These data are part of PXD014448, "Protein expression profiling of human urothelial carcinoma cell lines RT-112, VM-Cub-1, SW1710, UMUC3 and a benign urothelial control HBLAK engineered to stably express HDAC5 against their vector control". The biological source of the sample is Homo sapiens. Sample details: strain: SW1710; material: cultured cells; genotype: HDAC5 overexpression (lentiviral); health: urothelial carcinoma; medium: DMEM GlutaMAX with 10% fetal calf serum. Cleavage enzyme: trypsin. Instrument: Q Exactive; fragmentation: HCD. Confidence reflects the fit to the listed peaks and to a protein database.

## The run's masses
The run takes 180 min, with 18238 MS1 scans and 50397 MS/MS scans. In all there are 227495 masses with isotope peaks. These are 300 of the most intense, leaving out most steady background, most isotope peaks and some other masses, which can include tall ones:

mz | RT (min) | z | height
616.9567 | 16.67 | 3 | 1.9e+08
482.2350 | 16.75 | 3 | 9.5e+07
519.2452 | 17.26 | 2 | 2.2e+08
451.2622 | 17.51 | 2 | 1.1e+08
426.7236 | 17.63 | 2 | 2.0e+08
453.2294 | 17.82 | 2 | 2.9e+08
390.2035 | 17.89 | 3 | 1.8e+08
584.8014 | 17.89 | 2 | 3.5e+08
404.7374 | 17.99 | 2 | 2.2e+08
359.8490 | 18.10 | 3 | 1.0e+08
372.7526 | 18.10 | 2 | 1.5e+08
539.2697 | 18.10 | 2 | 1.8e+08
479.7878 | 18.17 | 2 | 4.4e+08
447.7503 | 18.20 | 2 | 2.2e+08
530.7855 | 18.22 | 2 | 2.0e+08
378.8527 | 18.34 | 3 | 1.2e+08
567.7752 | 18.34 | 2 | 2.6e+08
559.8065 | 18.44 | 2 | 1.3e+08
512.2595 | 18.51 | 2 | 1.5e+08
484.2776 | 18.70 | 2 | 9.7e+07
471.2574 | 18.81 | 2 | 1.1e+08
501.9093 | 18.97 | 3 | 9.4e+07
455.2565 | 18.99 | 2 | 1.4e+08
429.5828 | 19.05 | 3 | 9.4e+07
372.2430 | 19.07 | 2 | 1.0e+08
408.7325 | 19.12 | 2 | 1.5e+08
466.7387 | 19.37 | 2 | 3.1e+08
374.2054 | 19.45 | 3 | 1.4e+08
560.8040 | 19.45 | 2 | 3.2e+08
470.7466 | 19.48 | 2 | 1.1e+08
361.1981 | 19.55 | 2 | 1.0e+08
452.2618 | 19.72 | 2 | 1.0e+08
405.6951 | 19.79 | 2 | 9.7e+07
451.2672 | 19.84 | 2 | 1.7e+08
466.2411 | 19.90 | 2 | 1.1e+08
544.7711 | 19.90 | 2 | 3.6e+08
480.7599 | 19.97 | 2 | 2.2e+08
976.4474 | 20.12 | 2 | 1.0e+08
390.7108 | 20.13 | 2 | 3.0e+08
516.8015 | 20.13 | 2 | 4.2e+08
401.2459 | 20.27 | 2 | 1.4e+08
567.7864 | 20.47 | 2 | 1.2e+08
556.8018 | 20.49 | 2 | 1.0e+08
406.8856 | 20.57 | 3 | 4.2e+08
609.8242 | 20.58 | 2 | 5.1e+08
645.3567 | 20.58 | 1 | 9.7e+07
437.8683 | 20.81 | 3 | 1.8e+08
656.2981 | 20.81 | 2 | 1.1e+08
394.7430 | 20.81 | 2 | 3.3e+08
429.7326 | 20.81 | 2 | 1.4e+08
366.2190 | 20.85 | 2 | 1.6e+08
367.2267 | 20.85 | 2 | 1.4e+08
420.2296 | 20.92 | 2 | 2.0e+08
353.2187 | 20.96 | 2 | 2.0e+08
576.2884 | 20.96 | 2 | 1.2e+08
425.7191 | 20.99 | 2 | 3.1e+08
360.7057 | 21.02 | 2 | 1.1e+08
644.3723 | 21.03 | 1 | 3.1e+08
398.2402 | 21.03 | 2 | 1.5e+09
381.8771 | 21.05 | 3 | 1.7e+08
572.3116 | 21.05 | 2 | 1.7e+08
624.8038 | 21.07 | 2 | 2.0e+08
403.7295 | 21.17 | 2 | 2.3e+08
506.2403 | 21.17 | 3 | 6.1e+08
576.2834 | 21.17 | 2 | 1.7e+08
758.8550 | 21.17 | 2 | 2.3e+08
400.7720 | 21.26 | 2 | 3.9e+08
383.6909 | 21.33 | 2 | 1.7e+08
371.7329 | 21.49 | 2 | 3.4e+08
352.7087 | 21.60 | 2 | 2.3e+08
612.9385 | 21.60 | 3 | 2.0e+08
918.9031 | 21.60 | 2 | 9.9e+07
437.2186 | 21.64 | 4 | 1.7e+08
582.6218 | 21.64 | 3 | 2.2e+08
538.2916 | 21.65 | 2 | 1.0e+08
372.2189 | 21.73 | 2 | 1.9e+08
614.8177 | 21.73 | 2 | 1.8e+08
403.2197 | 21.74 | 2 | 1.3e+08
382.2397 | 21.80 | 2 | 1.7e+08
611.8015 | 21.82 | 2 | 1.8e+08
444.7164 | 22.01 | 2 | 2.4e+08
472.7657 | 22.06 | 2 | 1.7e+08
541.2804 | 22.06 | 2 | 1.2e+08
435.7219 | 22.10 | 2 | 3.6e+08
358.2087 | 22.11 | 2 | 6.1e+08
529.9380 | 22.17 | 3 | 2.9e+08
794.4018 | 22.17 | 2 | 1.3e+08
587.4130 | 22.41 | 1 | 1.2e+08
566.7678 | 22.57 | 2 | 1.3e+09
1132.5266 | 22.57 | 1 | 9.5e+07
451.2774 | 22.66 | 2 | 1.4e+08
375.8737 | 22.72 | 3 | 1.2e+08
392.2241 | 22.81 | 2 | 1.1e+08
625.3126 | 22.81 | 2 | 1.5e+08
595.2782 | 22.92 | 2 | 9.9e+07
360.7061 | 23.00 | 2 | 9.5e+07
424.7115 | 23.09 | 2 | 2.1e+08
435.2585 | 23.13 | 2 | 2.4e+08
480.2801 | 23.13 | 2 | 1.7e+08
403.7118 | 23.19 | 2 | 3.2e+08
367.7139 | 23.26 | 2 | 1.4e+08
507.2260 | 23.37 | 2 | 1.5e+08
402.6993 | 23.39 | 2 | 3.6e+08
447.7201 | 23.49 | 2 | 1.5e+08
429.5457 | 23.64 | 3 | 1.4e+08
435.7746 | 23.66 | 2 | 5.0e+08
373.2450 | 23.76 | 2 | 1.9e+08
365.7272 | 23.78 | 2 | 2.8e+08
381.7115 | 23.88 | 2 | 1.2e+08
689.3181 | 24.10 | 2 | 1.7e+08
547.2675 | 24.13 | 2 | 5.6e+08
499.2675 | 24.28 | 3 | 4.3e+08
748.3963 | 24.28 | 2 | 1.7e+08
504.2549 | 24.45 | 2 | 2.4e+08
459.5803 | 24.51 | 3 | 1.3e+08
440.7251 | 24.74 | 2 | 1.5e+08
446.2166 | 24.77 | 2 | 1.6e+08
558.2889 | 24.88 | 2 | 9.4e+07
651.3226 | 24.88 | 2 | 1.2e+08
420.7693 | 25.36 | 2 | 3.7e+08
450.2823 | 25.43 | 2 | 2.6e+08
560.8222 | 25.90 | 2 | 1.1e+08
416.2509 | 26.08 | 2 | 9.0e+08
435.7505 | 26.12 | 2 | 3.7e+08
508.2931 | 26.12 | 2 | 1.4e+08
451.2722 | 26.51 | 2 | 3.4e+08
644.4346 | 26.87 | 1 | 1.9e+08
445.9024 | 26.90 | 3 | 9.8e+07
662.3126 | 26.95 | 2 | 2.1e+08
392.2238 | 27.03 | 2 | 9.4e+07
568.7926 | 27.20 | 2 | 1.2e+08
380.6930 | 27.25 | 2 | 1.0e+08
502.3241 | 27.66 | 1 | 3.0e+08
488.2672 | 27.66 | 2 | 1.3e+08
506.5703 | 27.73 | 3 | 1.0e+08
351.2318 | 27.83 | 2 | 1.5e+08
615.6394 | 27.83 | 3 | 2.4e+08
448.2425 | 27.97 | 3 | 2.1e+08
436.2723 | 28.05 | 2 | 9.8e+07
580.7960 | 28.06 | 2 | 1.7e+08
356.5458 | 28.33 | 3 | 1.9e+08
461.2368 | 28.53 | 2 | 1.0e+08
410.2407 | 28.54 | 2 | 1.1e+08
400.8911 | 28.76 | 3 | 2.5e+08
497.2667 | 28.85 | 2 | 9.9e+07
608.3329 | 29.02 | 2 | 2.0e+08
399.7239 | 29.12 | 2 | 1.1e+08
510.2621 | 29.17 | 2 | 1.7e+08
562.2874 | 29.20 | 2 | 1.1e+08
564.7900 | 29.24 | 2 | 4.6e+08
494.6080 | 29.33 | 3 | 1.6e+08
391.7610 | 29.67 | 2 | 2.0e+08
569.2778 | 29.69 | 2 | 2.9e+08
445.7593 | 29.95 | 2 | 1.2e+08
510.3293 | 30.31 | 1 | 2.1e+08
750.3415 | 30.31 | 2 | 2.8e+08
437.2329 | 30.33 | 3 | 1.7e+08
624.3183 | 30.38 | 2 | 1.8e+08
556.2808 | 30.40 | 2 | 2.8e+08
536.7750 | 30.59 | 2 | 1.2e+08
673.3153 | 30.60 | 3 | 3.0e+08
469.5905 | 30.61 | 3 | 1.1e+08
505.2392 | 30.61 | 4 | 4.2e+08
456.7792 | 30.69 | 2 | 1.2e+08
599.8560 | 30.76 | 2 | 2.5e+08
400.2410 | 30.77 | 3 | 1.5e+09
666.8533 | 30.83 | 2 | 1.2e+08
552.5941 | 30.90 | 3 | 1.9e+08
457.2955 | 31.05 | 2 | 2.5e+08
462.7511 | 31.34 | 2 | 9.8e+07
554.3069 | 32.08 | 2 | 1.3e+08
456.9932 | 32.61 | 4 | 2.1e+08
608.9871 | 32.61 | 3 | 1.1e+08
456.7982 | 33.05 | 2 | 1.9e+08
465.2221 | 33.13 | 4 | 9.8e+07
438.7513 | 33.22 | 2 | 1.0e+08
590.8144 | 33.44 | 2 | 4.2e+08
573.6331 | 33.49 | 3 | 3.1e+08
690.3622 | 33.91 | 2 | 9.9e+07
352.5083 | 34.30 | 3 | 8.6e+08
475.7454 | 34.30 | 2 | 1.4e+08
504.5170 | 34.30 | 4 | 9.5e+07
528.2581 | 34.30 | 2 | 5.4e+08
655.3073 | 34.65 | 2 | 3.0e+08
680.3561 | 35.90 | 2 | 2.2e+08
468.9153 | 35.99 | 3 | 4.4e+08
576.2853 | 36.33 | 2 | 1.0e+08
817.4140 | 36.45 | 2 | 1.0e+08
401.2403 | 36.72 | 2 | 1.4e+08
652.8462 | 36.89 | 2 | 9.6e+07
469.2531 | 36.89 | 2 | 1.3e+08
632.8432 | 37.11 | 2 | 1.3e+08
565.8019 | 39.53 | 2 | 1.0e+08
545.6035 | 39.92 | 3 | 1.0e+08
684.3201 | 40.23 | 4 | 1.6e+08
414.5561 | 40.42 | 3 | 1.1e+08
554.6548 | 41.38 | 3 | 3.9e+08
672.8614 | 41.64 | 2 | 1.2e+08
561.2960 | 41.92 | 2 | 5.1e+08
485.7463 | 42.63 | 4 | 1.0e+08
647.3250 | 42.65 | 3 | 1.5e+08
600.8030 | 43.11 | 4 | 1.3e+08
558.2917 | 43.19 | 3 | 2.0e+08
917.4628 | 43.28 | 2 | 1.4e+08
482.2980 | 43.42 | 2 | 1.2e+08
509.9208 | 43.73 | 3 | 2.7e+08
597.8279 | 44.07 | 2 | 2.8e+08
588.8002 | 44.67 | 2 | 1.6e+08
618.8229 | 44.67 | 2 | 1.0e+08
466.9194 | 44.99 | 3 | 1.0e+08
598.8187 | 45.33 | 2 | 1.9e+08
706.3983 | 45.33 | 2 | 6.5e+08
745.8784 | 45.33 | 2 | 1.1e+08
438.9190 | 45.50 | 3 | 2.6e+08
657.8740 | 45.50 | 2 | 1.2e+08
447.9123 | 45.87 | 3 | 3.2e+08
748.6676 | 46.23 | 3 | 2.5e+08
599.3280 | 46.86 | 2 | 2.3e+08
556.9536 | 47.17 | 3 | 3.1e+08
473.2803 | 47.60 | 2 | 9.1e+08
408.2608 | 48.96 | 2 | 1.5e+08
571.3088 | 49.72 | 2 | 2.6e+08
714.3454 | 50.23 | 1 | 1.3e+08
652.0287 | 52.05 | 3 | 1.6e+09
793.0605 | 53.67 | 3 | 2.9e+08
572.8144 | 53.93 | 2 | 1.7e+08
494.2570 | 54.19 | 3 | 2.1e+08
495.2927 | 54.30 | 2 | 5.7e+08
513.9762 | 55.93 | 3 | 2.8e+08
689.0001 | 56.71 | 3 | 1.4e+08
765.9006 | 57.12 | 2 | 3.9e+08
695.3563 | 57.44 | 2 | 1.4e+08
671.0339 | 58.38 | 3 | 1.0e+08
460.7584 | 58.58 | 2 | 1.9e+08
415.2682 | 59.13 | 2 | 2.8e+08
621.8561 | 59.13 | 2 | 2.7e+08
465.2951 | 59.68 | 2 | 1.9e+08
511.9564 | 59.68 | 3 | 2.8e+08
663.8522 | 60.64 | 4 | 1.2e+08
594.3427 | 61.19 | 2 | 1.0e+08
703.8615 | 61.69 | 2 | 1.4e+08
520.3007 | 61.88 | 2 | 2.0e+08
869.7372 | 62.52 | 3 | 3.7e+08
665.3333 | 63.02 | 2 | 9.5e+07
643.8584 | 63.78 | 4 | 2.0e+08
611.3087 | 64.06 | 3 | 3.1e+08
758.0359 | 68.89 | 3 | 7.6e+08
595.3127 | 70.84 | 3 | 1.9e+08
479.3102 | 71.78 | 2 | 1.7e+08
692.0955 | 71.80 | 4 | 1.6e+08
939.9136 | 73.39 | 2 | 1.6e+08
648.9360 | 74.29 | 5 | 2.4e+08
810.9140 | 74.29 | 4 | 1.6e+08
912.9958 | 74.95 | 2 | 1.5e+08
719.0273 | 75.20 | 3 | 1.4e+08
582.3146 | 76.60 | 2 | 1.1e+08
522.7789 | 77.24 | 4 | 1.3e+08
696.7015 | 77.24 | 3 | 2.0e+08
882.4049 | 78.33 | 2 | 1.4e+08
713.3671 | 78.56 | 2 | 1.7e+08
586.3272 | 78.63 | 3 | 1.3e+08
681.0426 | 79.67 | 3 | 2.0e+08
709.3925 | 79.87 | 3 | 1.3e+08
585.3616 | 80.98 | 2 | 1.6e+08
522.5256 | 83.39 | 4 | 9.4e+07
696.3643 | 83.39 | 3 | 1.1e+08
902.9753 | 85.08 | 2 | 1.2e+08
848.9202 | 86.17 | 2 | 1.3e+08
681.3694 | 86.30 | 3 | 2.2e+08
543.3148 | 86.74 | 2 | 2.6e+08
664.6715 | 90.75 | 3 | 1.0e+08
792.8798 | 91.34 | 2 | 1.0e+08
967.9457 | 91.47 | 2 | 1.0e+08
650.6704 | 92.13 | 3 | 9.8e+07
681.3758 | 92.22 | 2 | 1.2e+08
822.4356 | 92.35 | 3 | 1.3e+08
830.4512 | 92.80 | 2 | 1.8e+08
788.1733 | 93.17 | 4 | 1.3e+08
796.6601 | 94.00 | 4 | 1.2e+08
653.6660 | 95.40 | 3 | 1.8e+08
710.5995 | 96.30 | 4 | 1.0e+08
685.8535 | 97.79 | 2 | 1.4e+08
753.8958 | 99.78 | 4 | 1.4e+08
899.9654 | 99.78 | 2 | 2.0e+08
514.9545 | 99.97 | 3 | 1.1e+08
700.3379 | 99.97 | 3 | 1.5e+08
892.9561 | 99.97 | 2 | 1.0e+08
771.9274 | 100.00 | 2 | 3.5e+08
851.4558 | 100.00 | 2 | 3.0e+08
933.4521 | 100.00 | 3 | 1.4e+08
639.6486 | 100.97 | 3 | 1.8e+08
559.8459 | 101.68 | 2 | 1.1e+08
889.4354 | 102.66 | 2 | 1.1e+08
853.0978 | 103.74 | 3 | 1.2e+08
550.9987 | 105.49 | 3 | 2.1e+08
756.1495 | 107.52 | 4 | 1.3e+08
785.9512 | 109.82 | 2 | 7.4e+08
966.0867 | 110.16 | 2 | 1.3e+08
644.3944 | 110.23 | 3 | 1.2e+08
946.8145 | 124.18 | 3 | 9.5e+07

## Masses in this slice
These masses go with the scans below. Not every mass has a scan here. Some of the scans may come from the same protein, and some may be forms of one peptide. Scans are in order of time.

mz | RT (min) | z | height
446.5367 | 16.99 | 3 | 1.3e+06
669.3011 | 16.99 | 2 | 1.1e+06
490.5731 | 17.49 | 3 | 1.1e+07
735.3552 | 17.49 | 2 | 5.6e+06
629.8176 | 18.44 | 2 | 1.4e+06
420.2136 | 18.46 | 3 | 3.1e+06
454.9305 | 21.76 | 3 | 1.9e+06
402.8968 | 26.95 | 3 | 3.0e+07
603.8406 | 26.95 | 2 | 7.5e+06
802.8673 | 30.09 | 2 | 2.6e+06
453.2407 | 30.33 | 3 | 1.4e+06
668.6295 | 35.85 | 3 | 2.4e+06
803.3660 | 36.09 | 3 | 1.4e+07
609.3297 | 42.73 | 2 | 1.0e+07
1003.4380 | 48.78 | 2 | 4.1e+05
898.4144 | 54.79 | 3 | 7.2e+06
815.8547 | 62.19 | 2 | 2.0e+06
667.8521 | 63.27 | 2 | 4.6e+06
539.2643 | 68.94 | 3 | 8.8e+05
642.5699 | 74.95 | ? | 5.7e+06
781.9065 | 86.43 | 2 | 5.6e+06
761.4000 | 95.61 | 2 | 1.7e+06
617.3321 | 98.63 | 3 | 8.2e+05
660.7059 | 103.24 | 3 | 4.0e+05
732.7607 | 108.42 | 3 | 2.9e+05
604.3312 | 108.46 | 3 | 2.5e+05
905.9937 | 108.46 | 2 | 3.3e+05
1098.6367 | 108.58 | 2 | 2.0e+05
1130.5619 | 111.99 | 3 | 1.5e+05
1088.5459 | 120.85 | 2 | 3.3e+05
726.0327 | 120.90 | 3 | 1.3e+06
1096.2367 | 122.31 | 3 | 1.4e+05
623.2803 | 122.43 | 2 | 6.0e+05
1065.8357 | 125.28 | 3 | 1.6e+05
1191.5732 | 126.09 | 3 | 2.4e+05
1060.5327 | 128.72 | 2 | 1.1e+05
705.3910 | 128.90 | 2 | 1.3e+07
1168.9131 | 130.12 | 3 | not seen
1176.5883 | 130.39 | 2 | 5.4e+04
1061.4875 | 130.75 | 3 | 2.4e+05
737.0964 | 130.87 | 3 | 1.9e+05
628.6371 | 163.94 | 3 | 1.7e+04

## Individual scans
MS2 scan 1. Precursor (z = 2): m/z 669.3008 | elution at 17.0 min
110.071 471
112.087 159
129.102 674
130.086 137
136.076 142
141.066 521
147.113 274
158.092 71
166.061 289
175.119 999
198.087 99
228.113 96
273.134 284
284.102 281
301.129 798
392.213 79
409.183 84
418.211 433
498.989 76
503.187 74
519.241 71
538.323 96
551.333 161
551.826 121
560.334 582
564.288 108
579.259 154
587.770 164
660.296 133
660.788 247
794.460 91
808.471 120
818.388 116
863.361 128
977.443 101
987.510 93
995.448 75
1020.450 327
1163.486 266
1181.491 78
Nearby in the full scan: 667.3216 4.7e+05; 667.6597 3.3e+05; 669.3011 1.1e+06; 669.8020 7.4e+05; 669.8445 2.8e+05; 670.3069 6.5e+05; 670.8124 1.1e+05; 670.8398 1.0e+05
Fragment annotation: 110.071 is Imm-H, 112.087 is Imm-R-NH3, 136.076 is Imm-Y, 158.092 is y1-NH3, 175.119 is y1, 273.134 is a2, 301.129 is b2, 503.187 is b4, 519.241 is y8++, 579.259 is y9-NH3++, 587.770 is y9++, 660.296 is prec-H2O++, 660.788 is prec-NH3++, 818.388 is y6-NH3, 1020.450 is y8-NH3, 1163.486 is b9
Sequence: YHSDFNRQDR [98%]

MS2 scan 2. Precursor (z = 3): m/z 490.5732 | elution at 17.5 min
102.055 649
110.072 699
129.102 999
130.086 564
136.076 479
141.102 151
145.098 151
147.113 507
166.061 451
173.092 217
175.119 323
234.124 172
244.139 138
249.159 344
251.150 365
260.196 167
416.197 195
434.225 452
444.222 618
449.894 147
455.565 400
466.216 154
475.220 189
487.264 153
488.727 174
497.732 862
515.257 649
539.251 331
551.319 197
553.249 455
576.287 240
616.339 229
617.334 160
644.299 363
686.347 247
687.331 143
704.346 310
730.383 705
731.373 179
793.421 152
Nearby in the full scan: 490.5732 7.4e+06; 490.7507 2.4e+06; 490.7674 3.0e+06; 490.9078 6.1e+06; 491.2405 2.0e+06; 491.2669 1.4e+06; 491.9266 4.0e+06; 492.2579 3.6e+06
Fragment annotation: 102.055 is Imm-E, 129.102 is y1-H2O, 130.086 is y1-NH3, 136.076 is Imm-Y, 147.113 is y1, 244.139 is b2, 444.222 is b4, 487.264 is a5, 515.257 is b5, 644.299 is b6
Sequence: SRAEAESWYRSK [90%]

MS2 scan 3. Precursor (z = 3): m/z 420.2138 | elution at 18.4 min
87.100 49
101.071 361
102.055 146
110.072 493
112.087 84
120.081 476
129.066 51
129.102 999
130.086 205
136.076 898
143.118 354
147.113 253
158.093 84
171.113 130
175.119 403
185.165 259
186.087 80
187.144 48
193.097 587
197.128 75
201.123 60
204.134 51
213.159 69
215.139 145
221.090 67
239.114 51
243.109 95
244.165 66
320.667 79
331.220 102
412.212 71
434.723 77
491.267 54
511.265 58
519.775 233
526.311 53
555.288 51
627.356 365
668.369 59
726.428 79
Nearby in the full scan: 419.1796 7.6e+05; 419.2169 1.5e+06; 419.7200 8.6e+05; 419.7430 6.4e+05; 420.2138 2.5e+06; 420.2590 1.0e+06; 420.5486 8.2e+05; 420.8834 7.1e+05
Fragment annotation: 102.055 is Imm-E, 110.072 is Imm-H, 112.087 is Imm-R-NH3, 136.076 is Imm-Y, 158.093 is y1-NH3, 175.119 is y1, 193.097 is a2, 221.090 is b2, 320.667 is y5++, 331.220 is y2, 434.723 is y7++, 491.267 is y8++, 511.265 is y9-NH3++, 519.775 is y9++
Sequence: GYGLVEGHDRR [99%]

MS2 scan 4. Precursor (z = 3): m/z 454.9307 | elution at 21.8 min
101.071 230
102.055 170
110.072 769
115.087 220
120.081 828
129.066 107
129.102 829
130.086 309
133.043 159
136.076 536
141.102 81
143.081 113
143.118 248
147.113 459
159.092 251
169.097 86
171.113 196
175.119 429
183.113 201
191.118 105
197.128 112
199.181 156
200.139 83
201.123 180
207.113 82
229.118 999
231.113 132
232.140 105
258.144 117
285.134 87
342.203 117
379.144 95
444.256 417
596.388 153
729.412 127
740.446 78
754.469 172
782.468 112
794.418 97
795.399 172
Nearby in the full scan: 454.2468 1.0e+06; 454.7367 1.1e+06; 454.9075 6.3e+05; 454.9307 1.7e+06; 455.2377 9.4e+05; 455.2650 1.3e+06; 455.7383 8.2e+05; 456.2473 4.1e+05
Fragment annotation: 110.072 is Imm-H, 120.081 is b2-NH3++, 159.092 is Imm-W, 175.119 is y1, 444.256 is y4, 596.388 is b6, 754.469 is a7, 782.468 is b7
Sequence: RVGIVAWHPTAR [90%]

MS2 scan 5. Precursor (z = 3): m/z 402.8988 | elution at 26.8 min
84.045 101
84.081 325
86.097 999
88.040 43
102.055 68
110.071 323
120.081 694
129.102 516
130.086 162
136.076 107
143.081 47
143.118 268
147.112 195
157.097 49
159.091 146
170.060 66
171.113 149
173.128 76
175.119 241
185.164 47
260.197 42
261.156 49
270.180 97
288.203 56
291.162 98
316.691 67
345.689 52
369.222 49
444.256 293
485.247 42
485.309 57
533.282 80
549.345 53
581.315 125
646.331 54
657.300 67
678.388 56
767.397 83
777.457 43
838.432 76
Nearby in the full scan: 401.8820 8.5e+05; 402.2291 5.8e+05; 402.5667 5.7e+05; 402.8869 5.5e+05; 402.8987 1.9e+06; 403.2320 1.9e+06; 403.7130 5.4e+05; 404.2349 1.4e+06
Fragment annotation: 86.097 is Imm-L/I, 110.071 is Imm-H, 129.102 is a2, 143.118 is internal-GI-CO, 157.097 is b2, 159.091 is Imm-W, 171.113 is internal-GI, 175.119 is y1, 270.180 is b3, 291.162 is y5++, 444.256 is y4, 581.315 is y5, 767.397 is y6, 838.432 is y7
Sequence: VGIVAWHPTAR [90%]

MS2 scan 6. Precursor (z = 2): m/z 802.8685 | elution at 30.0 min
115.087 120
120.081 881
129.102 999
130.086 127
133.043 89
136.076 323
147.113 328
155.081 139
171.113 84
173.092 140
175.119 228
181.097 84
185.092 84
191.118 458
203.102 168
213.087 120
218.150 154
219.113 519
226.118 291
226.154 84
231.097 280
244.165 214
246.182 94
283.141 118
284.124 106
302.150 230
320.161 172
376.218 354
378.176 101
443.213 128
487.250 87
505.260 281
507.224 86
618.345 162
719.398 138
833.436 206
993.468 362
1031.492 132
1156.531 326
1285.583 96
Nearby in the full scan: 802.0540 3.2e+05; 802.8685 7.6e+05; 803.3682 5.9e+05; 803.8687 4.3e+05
Fragment annotation: 120.081 is Imm-F, 129.102 is y1-H2O, 130.086 is y1-NH3, 133.043 is Imm-C(cam), 136.076 is Imm-Y, 147.113 is y1, 155.081 is internal-AT-H2O, 173.092 is internal-AT, 191.118 is a2, 203.102 is internal-TE-CO, 213.087 is internal-TE-H2O, 218.150 is y2, 219.113 is b2, 231.097 is internal-TE, 302.150 is b3-H2O, 320.161 is b3, 376.218 is y4, 487.250 is y5-H2O, 505.260 is y5, 618.345 is y6, 719.398 is y7, 833.436 is y8, 993.468 is y9, 1156.531 is y10, 1285.583 is y11
Sequence: FATEYC[Carbamidomethyl]NTIEGTAK [99%]

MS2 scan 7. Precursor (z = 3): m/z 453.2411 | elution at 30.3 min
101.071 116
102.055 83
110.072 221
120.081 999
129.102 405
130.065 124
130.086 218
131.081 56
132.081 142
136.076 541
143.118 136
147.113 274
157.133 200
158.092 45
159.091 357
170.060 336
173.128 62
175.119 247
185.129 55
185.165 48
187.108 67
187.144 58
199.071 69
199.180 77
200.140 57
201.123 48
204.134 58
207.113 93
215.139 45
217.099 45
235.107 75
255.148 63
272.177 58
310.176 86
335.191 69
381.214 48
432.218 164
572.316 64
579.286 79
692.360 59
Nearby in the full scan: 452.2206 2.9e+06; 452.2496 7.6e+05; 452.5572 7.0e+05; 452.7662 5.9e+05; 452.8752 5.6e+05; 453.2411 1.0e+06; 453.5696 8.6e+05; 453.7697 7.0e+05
Fragment annotation: 120.081 is Imm-F, 129.102 is y1-H2O, 130.086 is y1-NH3, 147.113 is y1, 204.134 is y3++, 381.214 is y7-H2O++, 432.218 is b4, 579.286 is b5
Sequence: TSSRFTPSSFLK [90%]

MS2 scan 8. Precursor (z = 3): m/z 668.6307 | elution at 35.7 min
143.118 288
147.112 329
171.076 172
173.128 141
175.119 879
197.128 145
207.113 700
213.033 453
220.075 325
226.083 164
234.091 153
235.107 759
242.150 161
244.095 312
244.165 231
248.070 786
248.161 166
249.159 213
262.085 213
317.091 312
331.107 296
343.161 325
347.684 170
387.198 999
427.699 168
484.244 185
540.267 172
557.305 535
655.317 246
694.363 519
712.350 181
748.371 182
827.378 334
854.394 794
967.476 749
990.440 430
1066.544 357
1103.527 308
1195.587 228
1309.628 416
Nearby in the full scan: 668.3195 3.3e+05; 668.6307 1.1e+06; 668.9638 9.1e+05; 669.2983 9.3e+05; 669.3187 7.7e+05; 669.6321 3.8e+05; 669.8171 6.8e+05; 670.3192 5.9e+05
Fragment annotation: 175.119 is y1, 220.075 is a2, 226.083 is internal-NE-H2O, 234.091 is internal-C[Carbamidomethyl]T-CO, 244.095 is internal-NE, 248.070 is b2, 262.085 is internal-C[Carbamidomethyl]T, 343.161 is internal-VNE, 347.684 is y6++, 387.198 is y3, 427.699 is y7++, 484.244 is y8++, 557.305 is y5, 655.317 is y11++, 694.363 is y6, 748.371 is y13++, 854.394 is y7, 967.476 is y8, 1066.544 is y9, 1195.587 is y10, 1309.628 is y11
Sequence: SC[Carbamidomethyl]C[Carbamidomethyl]TSVNEVIC[Carbamidomethyl]HGIPDR [99%]
Probably mixed in: YALYDATYETK, charge 2, m/z 669.32; its peaks: 147.112 is y1, 235.107 is b2, 248.161 is y2, 540.267 is y4, 712.350 is y6, 827.378 is y7, 990.440 is y8, 1103.527 is y9

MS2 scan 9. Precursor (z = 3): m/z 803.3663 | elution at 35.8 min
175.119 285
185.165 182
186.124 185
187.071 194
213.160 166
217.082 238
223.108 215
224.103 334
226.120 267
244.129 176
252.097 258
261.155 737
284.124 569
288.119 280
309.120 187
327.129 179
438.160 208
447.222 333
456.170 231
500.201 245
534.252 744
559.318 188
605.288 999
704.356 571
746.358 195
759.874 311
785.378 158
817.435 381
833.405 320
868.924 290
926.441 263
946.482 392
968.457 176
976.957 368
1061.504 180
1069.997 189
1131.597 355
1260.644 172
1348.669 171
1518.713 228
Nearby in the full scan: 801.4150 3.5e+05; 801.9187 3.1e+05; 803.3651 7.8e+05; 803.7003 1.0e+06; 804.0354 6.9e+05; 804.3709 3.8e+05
Fragment annotation: 185.165 is internal-LV-CO, 186.124 is internal-GK, 187.071 is internal-GE, 213.160 is internal-LV, 217.082 is internal-TD, 244.129 is y2-NH3, 252.097 is b3-H2O, 261.155 is y2, 284.124 is internal-PGE, 288.119 is internal-GET, 309.120 is b4-H2O, 327.129 is b4, 438.160 is b5-H2O, 447.222 is y4, 456.170 is b5, 500.201 is internal-PGETD, 534.252 is y5, 605.288 is y6, 704.356 is y7, 759.874 is y15++, 817.435 is y8, 833.405 is y16++, 868.924 is y17++, 926.441 is y18++, 946.482 is y9, 968.457 is y19-NH3++, 976.957 is y19++, 1069.997 is y21++, 1131.597 is y11, 1260.644 is y12
Sequence: DGPGETDAFGNSEGKELVASGENK [99%]

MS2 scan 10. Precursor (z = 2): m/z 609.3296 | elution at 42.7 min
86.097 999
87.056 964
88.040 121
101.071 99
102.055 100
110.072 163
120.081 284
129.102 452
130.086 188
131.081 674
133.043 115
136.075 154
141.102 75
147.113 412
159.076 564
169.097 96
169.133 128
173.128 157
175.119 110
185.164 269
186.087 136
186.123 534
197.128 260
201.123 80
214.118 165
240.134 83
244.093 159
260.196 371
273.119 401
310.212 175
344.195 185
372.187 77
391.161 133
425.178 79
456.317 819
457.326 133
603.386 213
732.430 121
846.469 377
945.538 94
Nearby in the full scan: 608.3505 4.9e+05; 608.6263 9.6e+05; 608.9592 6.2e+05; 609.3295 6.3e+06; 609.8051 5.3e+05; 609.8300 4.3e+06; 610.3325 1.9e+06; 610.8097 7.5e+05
Fragment annotation: 86.097 is Imm-L/I, 87.056 is Imm-N, 102.055 is Imm-E, 120.081 is Imm-F, 129.102 is y1-H2O, 130.086 is y1-NH3, 131.081 is a2, 147.113 is y1, 159.076 is b2, 169.133 is internal-PV-CO, 186.087 is internal-AN, 186.123 is internal-NV-CO, 197.128 is internal-PV, 214.118 is internal-NV, 244.093 is internal-NE, 260.196 is y2, 273.119 is b3, 310.212 is internal-PVL, 344.195 is a4, 372.187 is b4, 391.161 is internal-NEF, 456.317 is y4, 603.386 is y5, 732.430 is y6, 846.469 is y7, 945.538 is y8
Sequence: SANVNEFPVLK [99%]

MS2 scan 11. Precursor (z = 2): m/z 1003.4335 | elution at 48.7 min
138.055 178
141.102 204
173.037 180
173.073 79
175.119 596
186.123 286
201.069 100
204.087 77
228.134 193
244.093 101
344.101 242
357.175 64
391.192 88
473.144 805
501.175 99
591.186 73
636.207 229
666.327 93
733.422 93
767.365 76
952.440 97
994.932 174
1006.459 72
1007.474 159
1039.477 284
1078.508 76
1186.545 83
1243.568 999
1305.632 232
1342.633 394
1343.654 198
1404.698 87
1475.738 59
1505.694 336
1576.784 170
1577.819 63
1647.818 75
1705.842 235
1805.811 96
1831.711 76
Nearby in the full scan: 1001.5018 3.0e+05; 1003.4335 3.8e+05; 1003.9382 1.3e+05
Fragment annotation: 175.119 is y1, 201.069 is b2-H2O, 391.192 is y3, 501.175 is b5, 767.365 is y6, 952.440 is y8, 994.932 is prec-NH3++, 1039.477 is y9, 1186.545 is y10, 1243.568 is y11, 1342.633 is y12, 1505.694 is y13
Sequence: M[Oxidation]AGNE[Dehydrated]YVGFSNATFQSER [50%]

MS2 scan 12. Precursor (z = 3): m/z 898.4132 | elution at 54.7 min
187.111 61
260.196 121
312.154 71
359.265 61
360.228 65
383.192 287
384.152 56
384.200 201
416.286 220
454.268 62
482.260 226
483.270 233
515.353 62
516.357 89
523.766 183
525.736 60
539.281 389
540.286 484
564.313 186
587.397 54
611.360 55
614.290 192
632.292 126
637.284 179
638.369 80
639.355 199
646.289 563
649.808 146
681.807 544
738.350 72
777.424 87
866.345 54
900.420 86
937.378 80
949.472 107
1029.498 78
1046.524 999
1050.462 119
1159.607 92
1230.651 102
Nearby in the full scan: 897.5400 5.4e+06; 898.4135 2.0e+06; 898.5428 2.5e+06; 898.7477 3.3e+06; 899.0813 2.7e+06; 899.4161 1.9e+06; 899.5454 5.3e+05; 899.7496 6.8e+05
Fragment annotation: 483.270 is b4
Sequence: PTQRDSSTMSHTVAGGGSGDHSHQVR at M+1 [45%]

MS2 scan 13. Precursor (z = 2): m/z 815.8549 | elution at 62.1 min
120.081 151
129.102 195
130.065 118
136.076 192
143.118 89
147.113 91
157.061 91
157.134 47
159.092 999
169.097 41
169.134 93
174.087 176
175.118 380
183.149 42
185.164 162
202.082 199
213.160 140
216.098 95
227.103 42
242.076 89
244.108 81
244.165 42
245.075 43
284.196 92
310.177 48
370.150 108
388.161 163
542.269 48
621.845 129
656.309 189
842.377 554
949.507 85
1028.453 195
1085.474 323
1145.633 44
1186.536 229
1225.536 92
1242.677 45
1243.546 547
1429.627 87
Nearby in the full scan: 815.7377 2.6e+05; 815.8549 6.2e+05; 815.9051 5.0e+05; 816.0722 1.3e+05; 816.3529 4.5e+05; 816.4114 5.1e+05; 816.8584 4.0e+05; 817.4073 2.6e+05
Fragment annotation: 120.081 is Imm-F, 136.076 is Imm-Y, 159.092 is Imm-W, 174.087 is a2, 175.118 is y1, 202.082 is b2, 216.098 is internal-GTG, 244.108 is internal-WG, 370.150 is b3-H2O, 388.161 is b3, 542.269 is y4, 656.309 is y5, 842.377 is y7, 1028.453 is y8, 1085.474 is y9, 1186.536 is y10, 1225.536 is y11-H2O, 1243.546 is y11, 1429.627 is y12
Sequence: NSWGTGWGENGYFR [99%]

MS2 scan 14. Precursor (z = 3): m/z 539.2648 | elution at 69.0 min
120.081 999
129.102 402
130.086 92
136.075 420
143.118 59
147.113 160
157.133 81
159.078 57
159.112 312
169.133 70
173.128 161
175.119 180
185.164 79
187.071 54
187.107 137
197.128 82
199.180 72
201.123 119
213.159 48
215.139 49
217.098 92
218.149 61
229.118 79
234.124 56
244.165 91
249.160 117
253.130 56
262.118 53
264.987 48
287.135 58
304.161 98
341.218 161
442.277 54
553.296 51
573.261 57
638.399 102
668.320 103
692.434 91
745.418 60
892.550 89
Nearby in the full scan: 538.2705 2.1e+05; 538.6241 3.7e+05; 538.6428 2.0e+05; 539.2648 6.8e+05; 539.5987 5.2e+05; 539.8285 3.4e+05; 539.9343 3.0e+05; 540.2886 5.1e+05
Fragment annotation: 120.081 is Imm-F, 129.102 is y1-H2O, 130.086 is y1-NH3, 147.113 is y1, 199.180 is a2, 244.165 is y2, 341.218 is y3, 553.296 is y5, 745.418 is b6
Sequence: LLELFEDDSDPPPK at M+1 [70%]; alternatively FNFGEEEFKFPPK [15%]
Another sequence also explains some of the peaks.

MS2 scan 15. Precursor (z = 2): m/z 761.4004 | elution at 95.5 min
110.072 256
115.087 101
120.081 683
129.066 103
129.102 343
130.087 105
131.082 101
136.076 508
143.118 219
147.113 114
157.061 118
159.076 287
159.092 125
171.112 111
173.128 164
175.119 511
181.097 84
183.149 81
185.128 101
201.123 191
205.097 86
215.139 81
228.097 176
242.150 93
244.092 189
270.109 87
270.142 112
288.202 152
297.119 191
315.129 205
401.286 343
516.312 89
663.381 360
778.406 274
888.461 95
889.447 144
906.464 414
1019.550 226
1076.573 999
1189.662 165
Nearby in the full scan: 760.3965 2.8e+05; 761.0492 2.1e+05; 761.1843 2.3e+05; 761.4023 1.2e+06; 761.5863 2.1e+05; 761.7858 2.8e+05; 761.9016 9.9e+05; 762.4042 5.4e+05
Fragment annotation: 120.081 is Imm-F, 131.082 is a2, 143.118 is internal-LG-CO, 159.076 is b2, 171.112 is internal-LG, 173.128 is internal-SL-CO, 175.119 is y1, 201.123 is internal-SL, 228.097 is b3-H2O, 242.150 is internal-LQ, 244.092 is internal-QD, 288.202 is y2, 315.129 is b4-H2O, 401.286 is y3, 516.312 is y4, 663.381 is y5, 778.406 is y6, 888.461 is y7-H2O, 889.447 is y7-NH3, 906.464 is y7, 1019.550 is y8, 1076.573 is y9, 1189.662 is y10
Sequence: ASSSLGLQDFDLLR [99%]

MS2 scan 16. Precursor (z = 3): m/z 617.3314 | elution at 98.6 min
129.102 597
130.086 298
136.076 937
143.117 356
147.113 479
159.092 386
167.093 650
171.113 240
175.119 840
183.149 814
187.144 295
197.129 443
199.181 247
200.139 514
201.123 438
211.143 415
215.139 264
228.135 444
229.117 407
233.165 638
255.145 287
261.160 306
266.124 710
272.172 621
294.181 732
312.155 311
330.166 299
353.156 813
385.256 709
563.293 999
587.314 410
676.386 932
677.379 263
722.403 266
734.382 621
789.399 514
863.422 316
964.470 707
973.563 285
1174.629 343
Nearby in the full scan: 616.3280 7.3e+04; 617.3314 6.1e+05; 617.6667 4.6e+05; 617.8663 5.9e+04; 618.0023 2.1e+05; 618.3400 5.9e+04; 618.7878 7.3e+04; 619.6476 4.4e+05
Fragment annotation: 167.093 is a1, 175.119 is y1, 183.149 is internal-PI-CO, 187.144 is internal-IT-CO, 197.129 is internal-IT-H2O, 201.123 is internal-DI-CO, 211.143 is internal-PI, 215.139 is internal-IT, 229.117 is internal-DI, 255.145 is y2-NH3, 266.124 is b2, 272.172 is y2, 353.156 is b3, 385.256 is y3, 563.293 is b5, 587.314 is y5, 734.382 is y6, 863.422 is y7, 964.470 is y8
Sequence: [Carbamidomethyl]-HASPILPITEFSDIPR [55%]; alternatively H[Carbamidomethyl]ASPILPITEFSDIPR [15%]
Same sequence; the site is what is uncertain.

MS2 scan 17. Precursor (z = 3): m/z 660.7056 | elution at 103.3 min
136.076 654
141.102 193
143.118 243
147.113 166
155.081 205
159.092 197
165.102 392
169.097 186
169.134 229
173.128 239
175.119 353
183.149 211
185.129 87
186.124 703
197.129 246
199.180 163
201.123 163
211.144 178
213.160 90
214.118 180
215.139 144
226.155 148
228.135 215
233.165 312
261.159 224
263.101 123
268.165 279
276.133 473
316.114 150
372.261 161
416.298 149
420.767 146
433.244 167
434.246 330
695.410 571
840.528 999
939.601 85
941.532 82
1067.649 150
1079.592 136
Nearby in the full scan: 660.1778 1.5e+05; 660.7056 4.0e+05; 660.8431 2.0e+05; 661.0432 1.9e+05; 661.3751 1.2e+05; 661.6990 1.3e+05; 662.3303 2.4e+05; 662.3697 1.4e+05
Fragment annotation: 136.076 is Imm-Y, 175.119 is y1, 276.133 is b2, 416.298 is y3, 420.767 is y7++, 840.528 is y7, 939.601 is y8, 1067.649 is y9
Sequence: FQFLYDVQVPIVDKIR [90%]

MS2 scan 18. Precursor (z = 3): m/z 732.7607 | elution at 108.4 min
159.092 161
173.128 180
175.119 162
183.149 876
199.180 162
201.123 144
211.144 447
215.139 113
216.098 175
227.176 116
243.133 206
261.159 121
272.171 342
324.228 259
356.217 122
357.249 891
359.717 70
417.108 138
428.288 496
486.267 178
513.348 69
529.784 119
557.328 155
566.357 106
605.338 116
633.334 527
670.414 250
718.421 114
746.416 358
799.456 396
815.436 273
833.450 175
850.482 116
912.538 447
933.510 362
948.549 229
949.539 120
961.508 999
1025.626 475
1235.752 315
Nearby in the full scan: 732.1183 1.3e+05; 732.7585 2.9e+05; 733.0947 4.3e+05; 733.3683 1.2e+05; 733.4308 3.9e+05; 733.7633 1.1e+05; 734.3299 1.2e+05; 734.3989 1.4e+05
Fragment annotation: 173.128 is internal-LS-CO, 183.149 is internal-PI-CO, 199.180 is internal-IL-CO, 201.123 is internal-LS, 211.144 is internal-PI, 215.139 is internal-EI-CO, 216.098 is internal-SQ, 227.176 is internal-IL, 243.133 is internal-EI, 261.159 is internal-IF, 324.228 is internal-PIL, 356.217 is internal-LLE, 357.249 is y3, 428.288 is y4, 486.267 is b4, 529.784 is b9++, 557.328 is y5, 566.357 is internal-PILLE, 605.338 is a5, 633.334 is b5, 670.414 is y6, 718.421 is a6, 746.416 is b6, 799.456 is y7, 815.436 is b7-H2O, 833.450 is b7, 912.538 is y8, 933.510 is a8, 961.508 is b8, 1025.626 is y9, 1235.752 is y11
Sequence: SREIFLSQPILLELEAPLK [99%]

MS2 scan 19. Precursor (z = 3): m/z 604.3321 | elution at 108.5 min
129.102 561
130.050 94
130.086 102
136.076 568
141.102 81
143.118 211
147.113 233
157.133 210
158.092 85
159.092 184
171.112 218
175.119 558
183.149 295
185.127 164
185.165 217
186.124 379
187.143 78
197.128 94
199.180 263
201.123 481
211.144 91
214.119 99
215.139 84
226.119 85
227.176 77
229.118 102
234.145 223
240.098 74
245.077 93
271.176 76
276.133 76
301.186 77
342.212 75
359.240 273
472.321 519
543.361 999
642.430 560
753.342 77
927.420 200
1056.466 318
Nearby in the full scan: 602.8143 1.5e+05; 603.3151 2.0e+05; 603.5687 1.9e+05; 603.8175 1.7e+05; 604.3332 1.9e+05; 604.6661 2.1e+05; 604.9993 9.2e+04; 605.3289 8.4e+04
Fragment annotation: 143.118 is internal-VA-CO, 157.133 is internal-AI-CO, 158.092 is y1-NH3, 171.112 is internal-VA, 175.119 is y1, 183.149 is a2, 185.127 is internal-AI, 186.124 is internal-VN-CO, 199.180 is internal-II-CO, 211.144 is b2, 214.119 is internal-VN, 227.176 is internal-II, 245.077 is internal-DE, 342.212 is y3-NH3, 359.240 is y3, 472.321 is y4, 543.361 is y5, 642.430 is y6, 927.420 is b8, 1056.466 is b9
Sequence: LPIVNDC[Carbamidomethyl]DELVAIIAR [99%]

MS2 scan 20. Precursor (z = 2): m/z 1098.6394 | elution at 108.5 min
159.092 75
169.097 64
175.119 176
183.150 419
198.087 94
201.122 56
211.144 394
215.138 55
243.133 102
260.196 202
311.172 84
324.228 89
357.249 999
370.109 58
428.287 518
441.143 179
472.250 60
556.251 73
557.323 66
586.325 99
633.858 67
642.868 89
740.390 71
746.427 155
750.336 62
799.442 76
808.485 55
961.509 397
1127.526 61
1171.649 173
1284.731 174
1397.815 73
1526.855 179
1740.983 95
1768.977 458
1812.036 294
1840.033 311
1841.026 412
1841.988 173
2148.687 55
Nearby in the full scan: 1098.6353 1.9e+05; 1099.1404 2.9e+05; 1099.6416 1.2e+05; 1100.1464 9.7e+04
The same neutral mass as scan 18, at another charge and at about the same time. Recurring here: that scan's b6, b8, y3, y4 and y5.
Fragment annotation: 169.097 is internal-AP, 183.150 is internal-PI-CO, 201.122 is internal-LS, 211.144 is internal-PI, 215.138 is internal-EI-CO, 243.133 is internal-EI, 260.196 is y2, 324.228 is internal-PIL, 357.249 is y3, 428.287 is y4, 557.323 is y5, 586.325 is b10++, 633.858 is b11-H2O++, 642.868 is b11++, 746.427 is b6, 961.509 is b8, 1171.649 is b10, 1284.731 is b11, 1397.815 is b12, 1526.855 is b13, 1740.983 is a15, 1768.977 is b15, 1840.033 is b16, 1841.026 is b16 isotope
Sequence: SREIFLSQPILLELEAPLK [99%]

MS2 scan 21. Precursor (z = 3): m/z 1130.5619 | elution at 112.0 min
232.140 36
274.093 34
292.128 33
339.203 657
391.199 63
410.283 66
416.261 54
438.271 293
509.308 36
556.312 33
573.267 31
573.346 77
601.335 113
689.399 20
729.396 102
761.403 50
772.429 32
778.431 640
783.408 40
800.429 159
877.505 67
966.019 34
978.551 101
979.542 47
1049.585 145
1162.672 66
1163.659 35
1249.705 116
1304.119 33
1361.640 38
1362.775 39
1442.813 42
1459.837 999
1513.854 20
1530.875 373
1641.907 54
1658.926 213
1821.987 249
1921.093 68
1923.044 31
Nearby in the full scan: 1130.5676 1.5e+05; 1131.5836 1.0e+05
Fragment annotation: 556.312 is y4-NH3, 573.346 is y4, 966.019 is y17++, 1049.585 is y8, 1249.705 is y10, 1304.119 is y23++, 1361.640 is y24++
Sequence: QVDVLIDTC[Carbamidomethyl]QGDDALPN[Deamidated]GLDVTFEVTELRR [50%]

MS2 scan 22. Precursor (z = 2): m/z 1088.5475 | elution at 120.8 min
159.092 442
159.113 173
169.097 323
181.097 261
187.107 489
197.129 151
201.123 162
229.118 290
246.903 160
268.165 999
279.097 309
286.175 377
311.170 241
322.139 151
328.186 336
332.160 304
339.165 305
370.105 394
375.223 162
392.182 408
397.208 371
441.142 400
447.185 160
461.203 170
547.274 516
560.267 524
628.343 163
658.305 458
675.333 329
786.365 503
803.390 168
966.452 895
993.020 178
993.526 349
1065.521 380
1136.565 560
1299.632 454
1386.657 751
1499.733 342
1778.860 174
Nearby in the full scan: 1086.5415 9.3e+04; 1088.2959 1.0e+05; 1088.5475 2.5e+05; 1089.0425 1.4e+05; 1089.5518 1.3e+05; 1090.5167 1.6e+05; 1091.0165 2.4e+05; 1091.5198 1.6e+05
Fragment annotation: 159.113 is a2, 169.097 is b2-H2O, 187.107 is b2, 201.123 is internal-LS, 229.118 is internal-LD, 268.165 is b3-H2O, 279.097 is internal-DY, 286.175 is b3, 322.139 is internal-SYA, 328.186 is internal-VLD, 375.223 is y3, 392.182 is internal-LDY, 547.274 is y5, 560.267 is y10-NH3++, 658.305 is y6-NH3, 675.333 is y6, 786.365 is y7-NH3, 803.390 is y7, 966.452 is y8, 1065.521 is y9, 1136.565 is y10, 1299.632 is y11, 1386.657 is y12, 1499.733 is y13
Sequence: VSVLDYLSYAVYQQGDLDK [99%]

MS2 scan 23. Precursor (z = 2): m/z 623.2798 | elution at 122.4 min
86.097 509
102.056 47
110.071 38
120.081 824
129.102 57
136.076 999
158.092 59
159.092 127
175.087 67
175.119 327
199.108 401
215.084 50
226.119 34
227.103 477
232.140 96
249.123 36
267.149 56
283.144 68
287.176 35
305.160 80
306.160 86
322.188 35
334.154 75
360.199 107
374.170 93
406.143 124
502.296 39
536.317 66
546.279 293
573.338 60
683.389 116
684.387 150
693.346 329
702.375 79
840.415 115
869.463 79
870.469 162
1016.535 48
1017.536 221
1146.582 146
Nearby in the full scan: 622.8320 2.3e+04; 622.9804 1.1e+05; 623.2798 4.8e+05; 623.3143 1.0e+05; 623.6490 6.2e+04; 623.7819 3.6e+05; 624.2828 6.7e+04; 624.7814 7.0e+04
Fragment annotation: 120.081 is Imm-F, 136.076 is Imm-Y, 158.092 is y1-NH3, 159.092 is Imm-W, 175.119 is y1, 215.084 is a2, 232.140 is y2, 306.160 is internal-FW-CO, 334.154 is internal-FW, 360.199 is y3, 406.143 is b3, 546.279 is y4, 693.346 is y5, 840.415 is y6
Sequence: C[Pyro-carbamidomethyl]VYFFWQGR [70%]

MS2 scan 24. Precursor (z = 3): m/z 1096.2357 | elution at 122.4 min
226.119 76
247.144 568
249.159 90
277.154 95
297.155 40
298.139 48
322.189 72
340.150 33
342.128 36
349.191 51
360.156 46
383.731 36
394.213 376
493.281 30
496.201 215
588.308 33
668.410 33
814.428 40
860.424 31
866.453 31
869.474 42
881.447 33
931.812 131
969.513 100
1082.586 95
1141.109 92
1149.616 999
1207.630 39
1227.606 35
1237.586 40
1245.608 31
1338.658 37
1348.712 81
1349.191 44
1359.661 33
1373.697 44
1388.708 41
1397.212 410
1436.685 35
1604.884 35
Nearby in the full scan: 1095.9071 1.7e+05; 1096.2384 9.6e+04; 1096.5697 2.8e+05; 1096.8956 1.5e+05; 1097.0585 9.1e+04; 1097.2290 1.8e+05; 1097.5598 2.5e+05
Fragment annotation: 226.119 is y3++, 247.144 is b2, 322.189 is y2, 342.128 is internal-PED, 394.213 is b3, 493.281 is b4, 496.201 is internal-PGPED, 1141.109 is y21-NH3++, 1149.616 is y21++, 1373.697 is y12, 1388.708 is y26-NH3++, 1397.212 is y26++
Sequence: FVFVPGPEDPGFGSILPRPPLAESITNEFR at M+1 [40%]

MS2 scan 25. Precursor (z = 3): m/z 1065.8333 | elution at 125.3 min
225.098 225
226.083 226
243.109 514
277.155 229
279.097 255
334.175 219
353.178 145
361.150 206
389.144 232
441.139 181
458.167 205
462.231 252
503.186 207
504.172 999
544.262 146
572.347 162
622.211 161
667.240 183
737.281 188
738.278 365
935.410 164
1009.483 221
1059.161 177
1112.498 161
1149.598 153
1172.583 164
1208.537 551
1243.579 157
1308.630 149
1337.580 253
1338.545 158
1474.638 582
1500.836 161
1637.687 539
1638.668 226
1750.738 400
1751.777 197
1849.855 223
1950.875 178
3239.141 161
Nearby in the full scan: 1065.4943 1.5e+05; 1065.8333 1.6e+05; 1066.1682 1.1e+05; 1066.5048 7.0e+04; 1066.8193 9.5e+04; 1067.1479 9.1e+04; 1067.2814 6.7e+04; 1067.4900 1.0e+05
Fragment annotation: 225.098 is b2-H2O, 226.083 is b2-NH3, 243.109 is b2, 277.155 is internal-YL, 279.097 is internal-YD, 334.175 is internal-YAV, 389.144 is b3-NH3, 462.231 is y3, 503.186 is b4-H2O, 504.172 is b4-NH3, 667.240 is b5-NH3, 737.281 is b6-H2O, 738.278 is b6-NH3, 935.410 is y7, 1059.161 is prec-H2O+++, 1112.498 is b9-H2O, 1208.537 is y9, 1243.579 is b10, 1337.580 is y10, 1474.638 is y11, 1637.687 is y12, 1750.738 is y13, 1849.855 is y14, 1950.875 is y15
Sequence: QNYDYAVYLLTVLYHESWNTEEWEK at M+2 [90%]

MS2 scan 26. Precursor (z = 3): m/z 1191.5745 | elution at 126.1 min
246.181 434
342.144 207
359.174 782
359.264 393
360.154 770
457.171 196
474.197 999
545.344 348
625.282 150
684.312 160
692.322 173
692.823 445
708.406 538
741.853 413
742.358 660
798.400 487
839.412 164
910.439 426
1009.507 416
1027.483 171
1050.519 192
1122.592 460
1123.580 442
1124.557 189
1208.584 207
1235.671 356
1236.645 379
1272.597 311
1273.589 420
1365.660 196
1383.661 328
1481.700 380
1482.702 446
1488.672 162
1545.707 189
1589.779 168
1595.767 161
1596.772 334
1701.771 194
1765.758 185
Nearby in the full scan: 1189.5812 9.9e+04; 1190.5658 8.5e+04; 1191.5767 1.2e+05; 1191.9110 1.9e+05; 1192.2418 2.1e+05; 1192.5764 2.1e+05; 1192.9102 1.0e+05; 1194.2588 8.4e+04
Fragment annotation: 246.181 is y2, 342.144 is b3-H2O, 359.174 is internal-PFN, 359.264 is y3, 360.154 is b3, 457.171 is b4-NH3, 474.197 is b4, 545.344 is y4, 692.322 is b12++, 708.406 is y5, 741.853 is b13++, 742.358 is b13++ isotope, 798.400 is b14++, 1027.483 is y8, 1050.519 is y9-CH4SO, 1272.597 is y11, 1273.589 is b24++, 1482.702 is b13, 1488.672 is y13, 1545.707 is y14, 1595.767 is b14, 1701.771 is y16-CH4SO, 1765.758 is y16
Sequence: DPFNPFELTNHAVLLVGYGTDSASGM[Oxidation]DYWIVK [90%]

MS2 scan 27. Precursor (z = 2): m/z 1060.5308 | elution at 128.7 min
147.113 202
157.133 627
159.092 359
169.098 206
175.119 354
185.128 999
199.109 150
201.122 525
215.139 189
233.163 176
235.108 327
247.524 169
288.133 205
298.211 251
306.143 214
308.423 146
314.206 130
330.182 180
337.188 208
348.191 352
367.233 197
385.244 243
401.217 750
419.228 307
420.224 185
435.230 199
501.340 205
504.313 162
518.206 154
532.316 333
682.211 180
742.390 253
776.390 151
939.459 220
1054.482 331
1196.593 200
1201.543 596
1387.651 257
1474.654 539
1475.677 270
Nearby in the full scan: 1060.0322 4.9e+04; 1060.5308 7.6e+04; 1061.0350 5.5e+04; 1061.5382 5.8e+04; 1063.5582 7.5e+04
Fragment annotation: 147.113 is y1, 157.133 is a2, 159.092 is Imm-W, 185.128 is b2, 201.122 is internal-IS, 235.108 is internal-SF, 298.211 is b3, 314.206 is internal-LIS, 330.182 is internal-ISF-H2O, 348.191 is internal-ISF, 367.233 is b4-H2O, 385.244 is b4, 501.340 is y4, 504.313 is a5, 532.316 is b5, 776.390 is y6, 939.459 is y7, 1054.482 is y8, 1201.543 is y9, 1387.651 is y10, 1474.654 is y11
Sequence: ALISFLSWFDYC[Carbamidomethyl]DQLIK at M+1 [99%]

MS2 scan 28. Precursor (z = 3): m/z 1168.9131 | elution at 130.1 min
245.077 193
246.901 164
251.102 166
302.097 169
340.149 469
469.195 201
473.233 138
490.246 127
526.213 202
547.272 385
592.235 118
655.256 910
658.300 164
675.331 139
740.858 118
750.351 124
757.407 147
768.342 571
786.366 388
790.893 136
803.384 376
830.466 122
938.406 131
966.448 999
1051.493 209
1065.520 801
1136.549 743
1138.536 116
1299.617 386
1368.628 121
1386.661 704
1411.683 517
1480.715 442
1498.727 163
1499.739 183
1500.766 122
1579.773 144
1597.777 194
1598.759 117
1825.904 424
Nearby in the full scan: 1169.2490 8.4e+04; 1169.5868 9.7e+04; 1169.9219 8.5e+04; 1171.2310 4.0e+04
Relative to scan 22, the neutral mass is about 1328.64 Da heavier. Shared peaks include that scan's y6, y7, y8, y9, y10, y11, y12 and y13.
Fragment annotation: 245.077 is internal-DE, 251.102 is internal-SY, 302.097 is internal-DEG, 340.149 is b3-NH3, 469.195 is b4-NH3, 490.246 is y4, 526.213 is b5-NH3, 547.272 is y5, 655.256 is b6-NH3, 658.300 is y6-NH3, 675.331 is y6, 768.342 is b7-NH3, 786.366 is y7-NH3, 803.384 is y7, 966.448 is y8, 1065.520 is y9, 1136.549 is y10, 1299.617 is y11, 1368.628 is y12-H2O, 1386.661 is y12, 1411.683 is b13-NH3, 1498.727 is b14-NH3, 1499.739 is y13, 1597.777 is b15-NH3, 1825.904 is b17-NH3
Sequence: QLDEGEISTIDKVSVLDYLSYAVYQQGDLDK [90%]

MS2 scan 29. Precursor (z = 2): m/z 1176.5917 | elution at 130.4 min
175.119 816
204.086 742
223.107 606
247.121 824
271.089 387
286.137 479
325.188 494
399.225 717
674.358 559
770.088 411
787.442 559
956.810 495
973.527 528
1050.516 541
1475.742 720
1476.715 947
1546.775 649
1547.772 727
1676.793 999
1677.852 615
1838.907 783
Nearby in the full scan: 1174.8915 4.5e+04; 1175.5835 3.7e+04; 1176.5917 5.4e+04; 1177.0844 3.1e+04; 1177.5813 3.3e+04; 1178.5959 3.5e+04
Fragment annotation: 175.119 is y1, 399.225 is b4, 674.358 is y5, 787.442 is y6, 973.527 is y7, 1475.742 is y12, 1546.775 is y13, 1547.772 is y13 isotope, 1676.793 is b15, 1838.907 is y15
Sequence: GLLDLYEASQESAWLEWALR at M+2 [60%]; alternatively GLLDLYEASQ[Deamidated]ESAWLEWALR at M+1 [30%]
A deamidated peptide is hard to tell from a heavier isotope of the unmodified one.

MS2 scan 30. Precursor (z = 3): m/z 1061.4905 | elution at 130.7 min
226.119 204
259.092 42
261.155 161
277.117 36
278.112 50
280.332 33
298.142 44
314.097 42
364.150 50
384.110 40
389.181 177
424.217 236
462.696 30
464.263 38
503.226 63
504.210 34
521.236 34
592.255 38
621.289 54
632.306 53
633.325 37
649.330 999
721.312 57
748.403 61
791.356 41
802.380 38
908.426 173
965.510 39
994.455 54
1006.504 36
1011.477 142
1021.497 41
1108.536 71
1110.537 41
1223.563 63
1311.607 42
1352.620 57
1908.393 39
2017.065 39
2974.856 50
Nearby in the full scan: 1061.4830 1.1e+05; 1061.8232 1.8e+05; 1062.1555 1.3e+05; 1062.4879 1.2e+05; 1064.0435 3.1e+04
Fragment annotation: 226.119 is internal-PQ, 259.092 is internal-EE, 261.155 is y2, 277.117 is internal-FE, 278.112 is internal-YN, 364.150 is internal-ESF, 389.181 is internal-PQY, 424.217 is y3, 503.226 is internal-PQYN, 621.289 is b6, 632.306 is y5-NH3, 649.330 is y5, 748.403 is y6, 908.426 is y7, 994.455 is b9-NH3, 1011.477 is b9, 1021.497 is y8, 1108.536 is y9, 1110.537 is b10, 1223.563 is y10, 1352.620 is y11
Sequence: FGSSEIYNIVESFEEVEDSLC[Carbamidomethyl]VPQYNK [90%]

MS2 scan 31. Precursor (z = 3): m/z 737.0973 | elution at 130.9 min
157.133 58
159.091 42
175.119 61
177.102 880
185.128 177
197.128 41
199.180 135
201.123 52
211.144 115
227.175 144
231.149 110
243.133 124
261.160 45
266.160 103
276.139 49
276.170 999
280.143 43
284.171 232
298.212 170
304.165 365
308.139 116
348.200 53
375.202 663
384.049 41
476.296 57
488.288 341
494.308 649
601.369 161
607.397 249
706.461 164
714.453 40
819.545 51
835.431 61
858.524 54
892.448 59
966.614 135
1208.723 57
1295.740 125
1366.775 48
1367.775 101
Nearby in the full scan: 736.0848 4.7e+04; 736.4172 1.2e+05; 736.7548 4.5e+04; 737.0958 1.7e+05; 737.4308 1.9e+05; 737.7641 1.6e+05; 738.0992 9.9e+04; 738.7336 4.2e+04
Fragment annotation: 157.133 is internal-AI-CO, 177.102 is a1, 185.128 is internal-AI, 199.180 is internal-II-CO, 211.144 is internal-LP, 227.175 is internal-II, 243.133 is internal-IE, 261.160 is internal-FL, 266.160 is y2-H2O, 276.170 is a2, 284.171 is y2, 298.212 is internal-AII, 304.165 is b2, 348.200 is internal-PLH, 375.202 is b3, 476.296 is y4-H2O, 488.288 is b4, 494.308 is y4, 601.369 is b5, 607.397 is y5, 706.461 is y6, 714.453 is b6, 819.545 is y7, 966.614 is y8, 1208.723 is y12, 1295.740 is y13, 1366.775 is y14
Sequence: [Carbamidomethyl]-FVAIIIEASGGGAFLVLPLHK [75%]

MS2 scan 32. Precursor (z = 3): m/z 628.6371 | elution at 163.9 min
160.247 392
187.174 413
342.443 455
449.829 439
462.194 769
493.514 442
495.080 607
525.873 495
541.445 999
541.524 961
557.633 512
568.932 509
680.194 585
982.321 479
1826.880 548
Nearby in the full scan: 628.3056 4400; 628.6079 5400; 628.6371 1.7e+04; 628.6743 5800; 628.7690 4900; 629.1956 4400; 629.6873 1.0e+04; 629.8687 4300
Fragment annotation: none
Sequence: no confident match

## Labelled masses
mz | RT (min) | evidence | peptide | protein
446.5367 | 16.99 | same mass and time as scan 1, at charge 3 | YHSDFNRQDR | SAFB
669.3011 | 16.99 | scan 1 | YHSDFNRQDR | SAFB
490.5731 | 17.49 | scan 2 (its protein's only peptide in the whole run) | SRAEAESWYRSK | KRT83 (or a close relative), a contaminant (rests on one peptide)
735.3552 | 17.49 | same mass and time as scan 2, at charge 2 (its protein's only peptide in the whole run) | SRAEAESWYRSK | KRT83 (or a close relative), a contaminant (rests on one peptide)
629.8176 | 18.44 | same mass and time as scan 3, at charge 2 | GYGLVEGHDRR | SVIL
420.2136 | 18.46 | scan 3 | GYGLVEGHDRR | SVIL
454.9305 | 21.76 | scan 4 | RVGIVAWHPTAR | CORO1C
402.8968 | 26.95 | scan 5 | VGIVAWHPTAR | CORO1C
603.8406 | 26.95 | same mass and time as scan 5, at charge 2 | VGIVAWHPTAR | CORO1C
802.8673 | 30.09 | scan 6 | FATEYC[Carbamidomethyl]NTIEGTAK | DNM1L
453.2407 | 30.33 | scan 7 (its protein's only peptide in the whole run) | TSSRFTPSSFLK | KCNIP2 (rests on one peptide)
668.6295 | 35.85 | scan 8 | SC[Carbamidomethyl]C[Carbamidomethyl]TSVNEVIC[Carbamidomethyl]HGIPDR | METAP1
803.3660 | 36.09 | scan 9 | DGPGETDAFGNSEGKELVASGENK | GLS
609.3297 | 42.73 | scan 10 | SANVNEFPVLK | CSE1L
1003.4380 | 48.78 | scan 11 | M[Oxidation]AGNE[Dehydrated]YVGFSNATFQSER (only a guess) | GLS, if the peptide is right
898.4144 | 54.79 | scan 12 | PTQRDSSTMSHTVAGGGSGDHSHQVR at M+1 (only a guess) | PRKCI, if the peptide is right
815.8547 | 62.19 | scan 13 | NSWGTGWGENGYFR | CTSC
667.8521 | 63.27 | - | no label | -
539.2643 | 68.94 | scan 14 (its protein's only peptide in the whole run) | LLELFEDDSDPPPK at M+1 (uncertain) | ORC1, if the peptide is right (rests on one peptide)
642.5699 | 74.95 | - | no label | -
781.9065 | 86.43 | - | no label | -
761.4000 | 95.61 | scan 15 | ASSSLGLQDFDLLR | PRKCI
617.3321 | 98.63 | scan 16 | [Carbamidomethyl]-HASPILPITEFSDIPR (uncertain) | TMPO, if the peptide is right
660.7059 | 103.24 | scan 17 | FQFLYDVQVPIVDKIR | MTHFD1L
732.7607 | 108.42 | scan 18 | SREIFLSQPILLELEAPLK | PPP1CA (or a close relative)
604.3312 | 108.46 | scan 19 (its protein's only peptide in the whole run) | LPIVNDC[Carbamidomethyl]DELVAIIAR | IMPDH1 (rests on one peptide)
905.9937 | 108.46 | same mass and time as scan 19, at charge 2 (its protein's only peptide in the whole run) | LPIVNDC[Carbamidomethyl]DELVAIIAR | IMPDH1 (rests on one peptide)
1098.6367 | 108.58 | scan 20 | SREIFLSQPILLELEAPLK | PPP1CA (or a close relative)
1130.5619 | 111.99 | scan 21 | QVDVLIDTC[Carbamidomethyl]QGDDALPN[Deamidated]GLDVTFEVTELRR (uncertain) | SAMM50, if the peptide is right
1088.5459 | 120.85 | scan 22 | VSVLDYLSYAVYQQGDLDK | P4HA1
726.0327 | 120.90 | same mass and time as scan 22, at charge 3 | VSVLDYLSYAVYQQGDLDK | P4HA1
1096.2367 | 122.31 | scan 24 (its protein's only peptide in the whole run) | FVFVPGPEDPGFGSILPRPPLAESITNEFR at M+1 (only a guess) | POLE2, if the peptide is right (rests on one peptide)
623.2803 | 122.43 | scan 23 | C[Pyro-carbamidomethyl]VYFFWQGR (uncertain) | SVIL, if the peptide is right
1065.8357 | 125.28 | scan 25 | QNYDYAVYLLTVLYHESWNTEEWEK at M+2 | MRPS35
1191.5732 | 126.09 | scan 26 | DPFNPFELTNHAVLLVGYGTDSASGM[Oxidation]DYWIVK | CTSC
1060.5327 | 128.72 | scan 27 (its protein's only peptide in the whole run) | ALISFLSWFDYC[Carbamidomethyl]DQLIK at M+1 | FHIP2A (rests on one peptide)
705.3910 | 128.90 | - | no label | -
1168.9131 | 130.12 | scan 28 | QLDEGEISTIDKVSVLDYLSYAVYQQGDLDK | P4HA1
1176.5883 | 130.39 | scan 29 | GLLDLYEASQESAWLEWALR at M+2 (uncertain) | SPATA20
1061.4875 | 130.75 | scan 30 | FGSSEIYNIVESFEEVEDSLC[Carbamidomethyl]VPQYNK | AACS
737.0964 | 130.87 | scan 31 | [Carbamidomethyl]-FVAIIIEASGGGAFLVLPLHK (uncertain) | CORO1C, if the peptide is right
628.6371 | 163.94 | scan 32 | no label | -

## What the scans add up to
- Scans 4 and 5: 2 peptides of Coronin-1C (CORO1C, Q9ULV4). These scans cover residues 132-143 of its 474 residues. Scan 31 may belong here too.
- Scans 13 and 26: 2 peptides of Dipeptidyl peptidase 1 (CTSC, P53634). These scans cover residues 395-440 of its 463 residues.
- Scans 22 and 28: 2 peptides of Prolyl 4-hydroxylase subunit alpha-1 (P4HA1, P13674). These scans cover residues 193-223 of its 534 residues.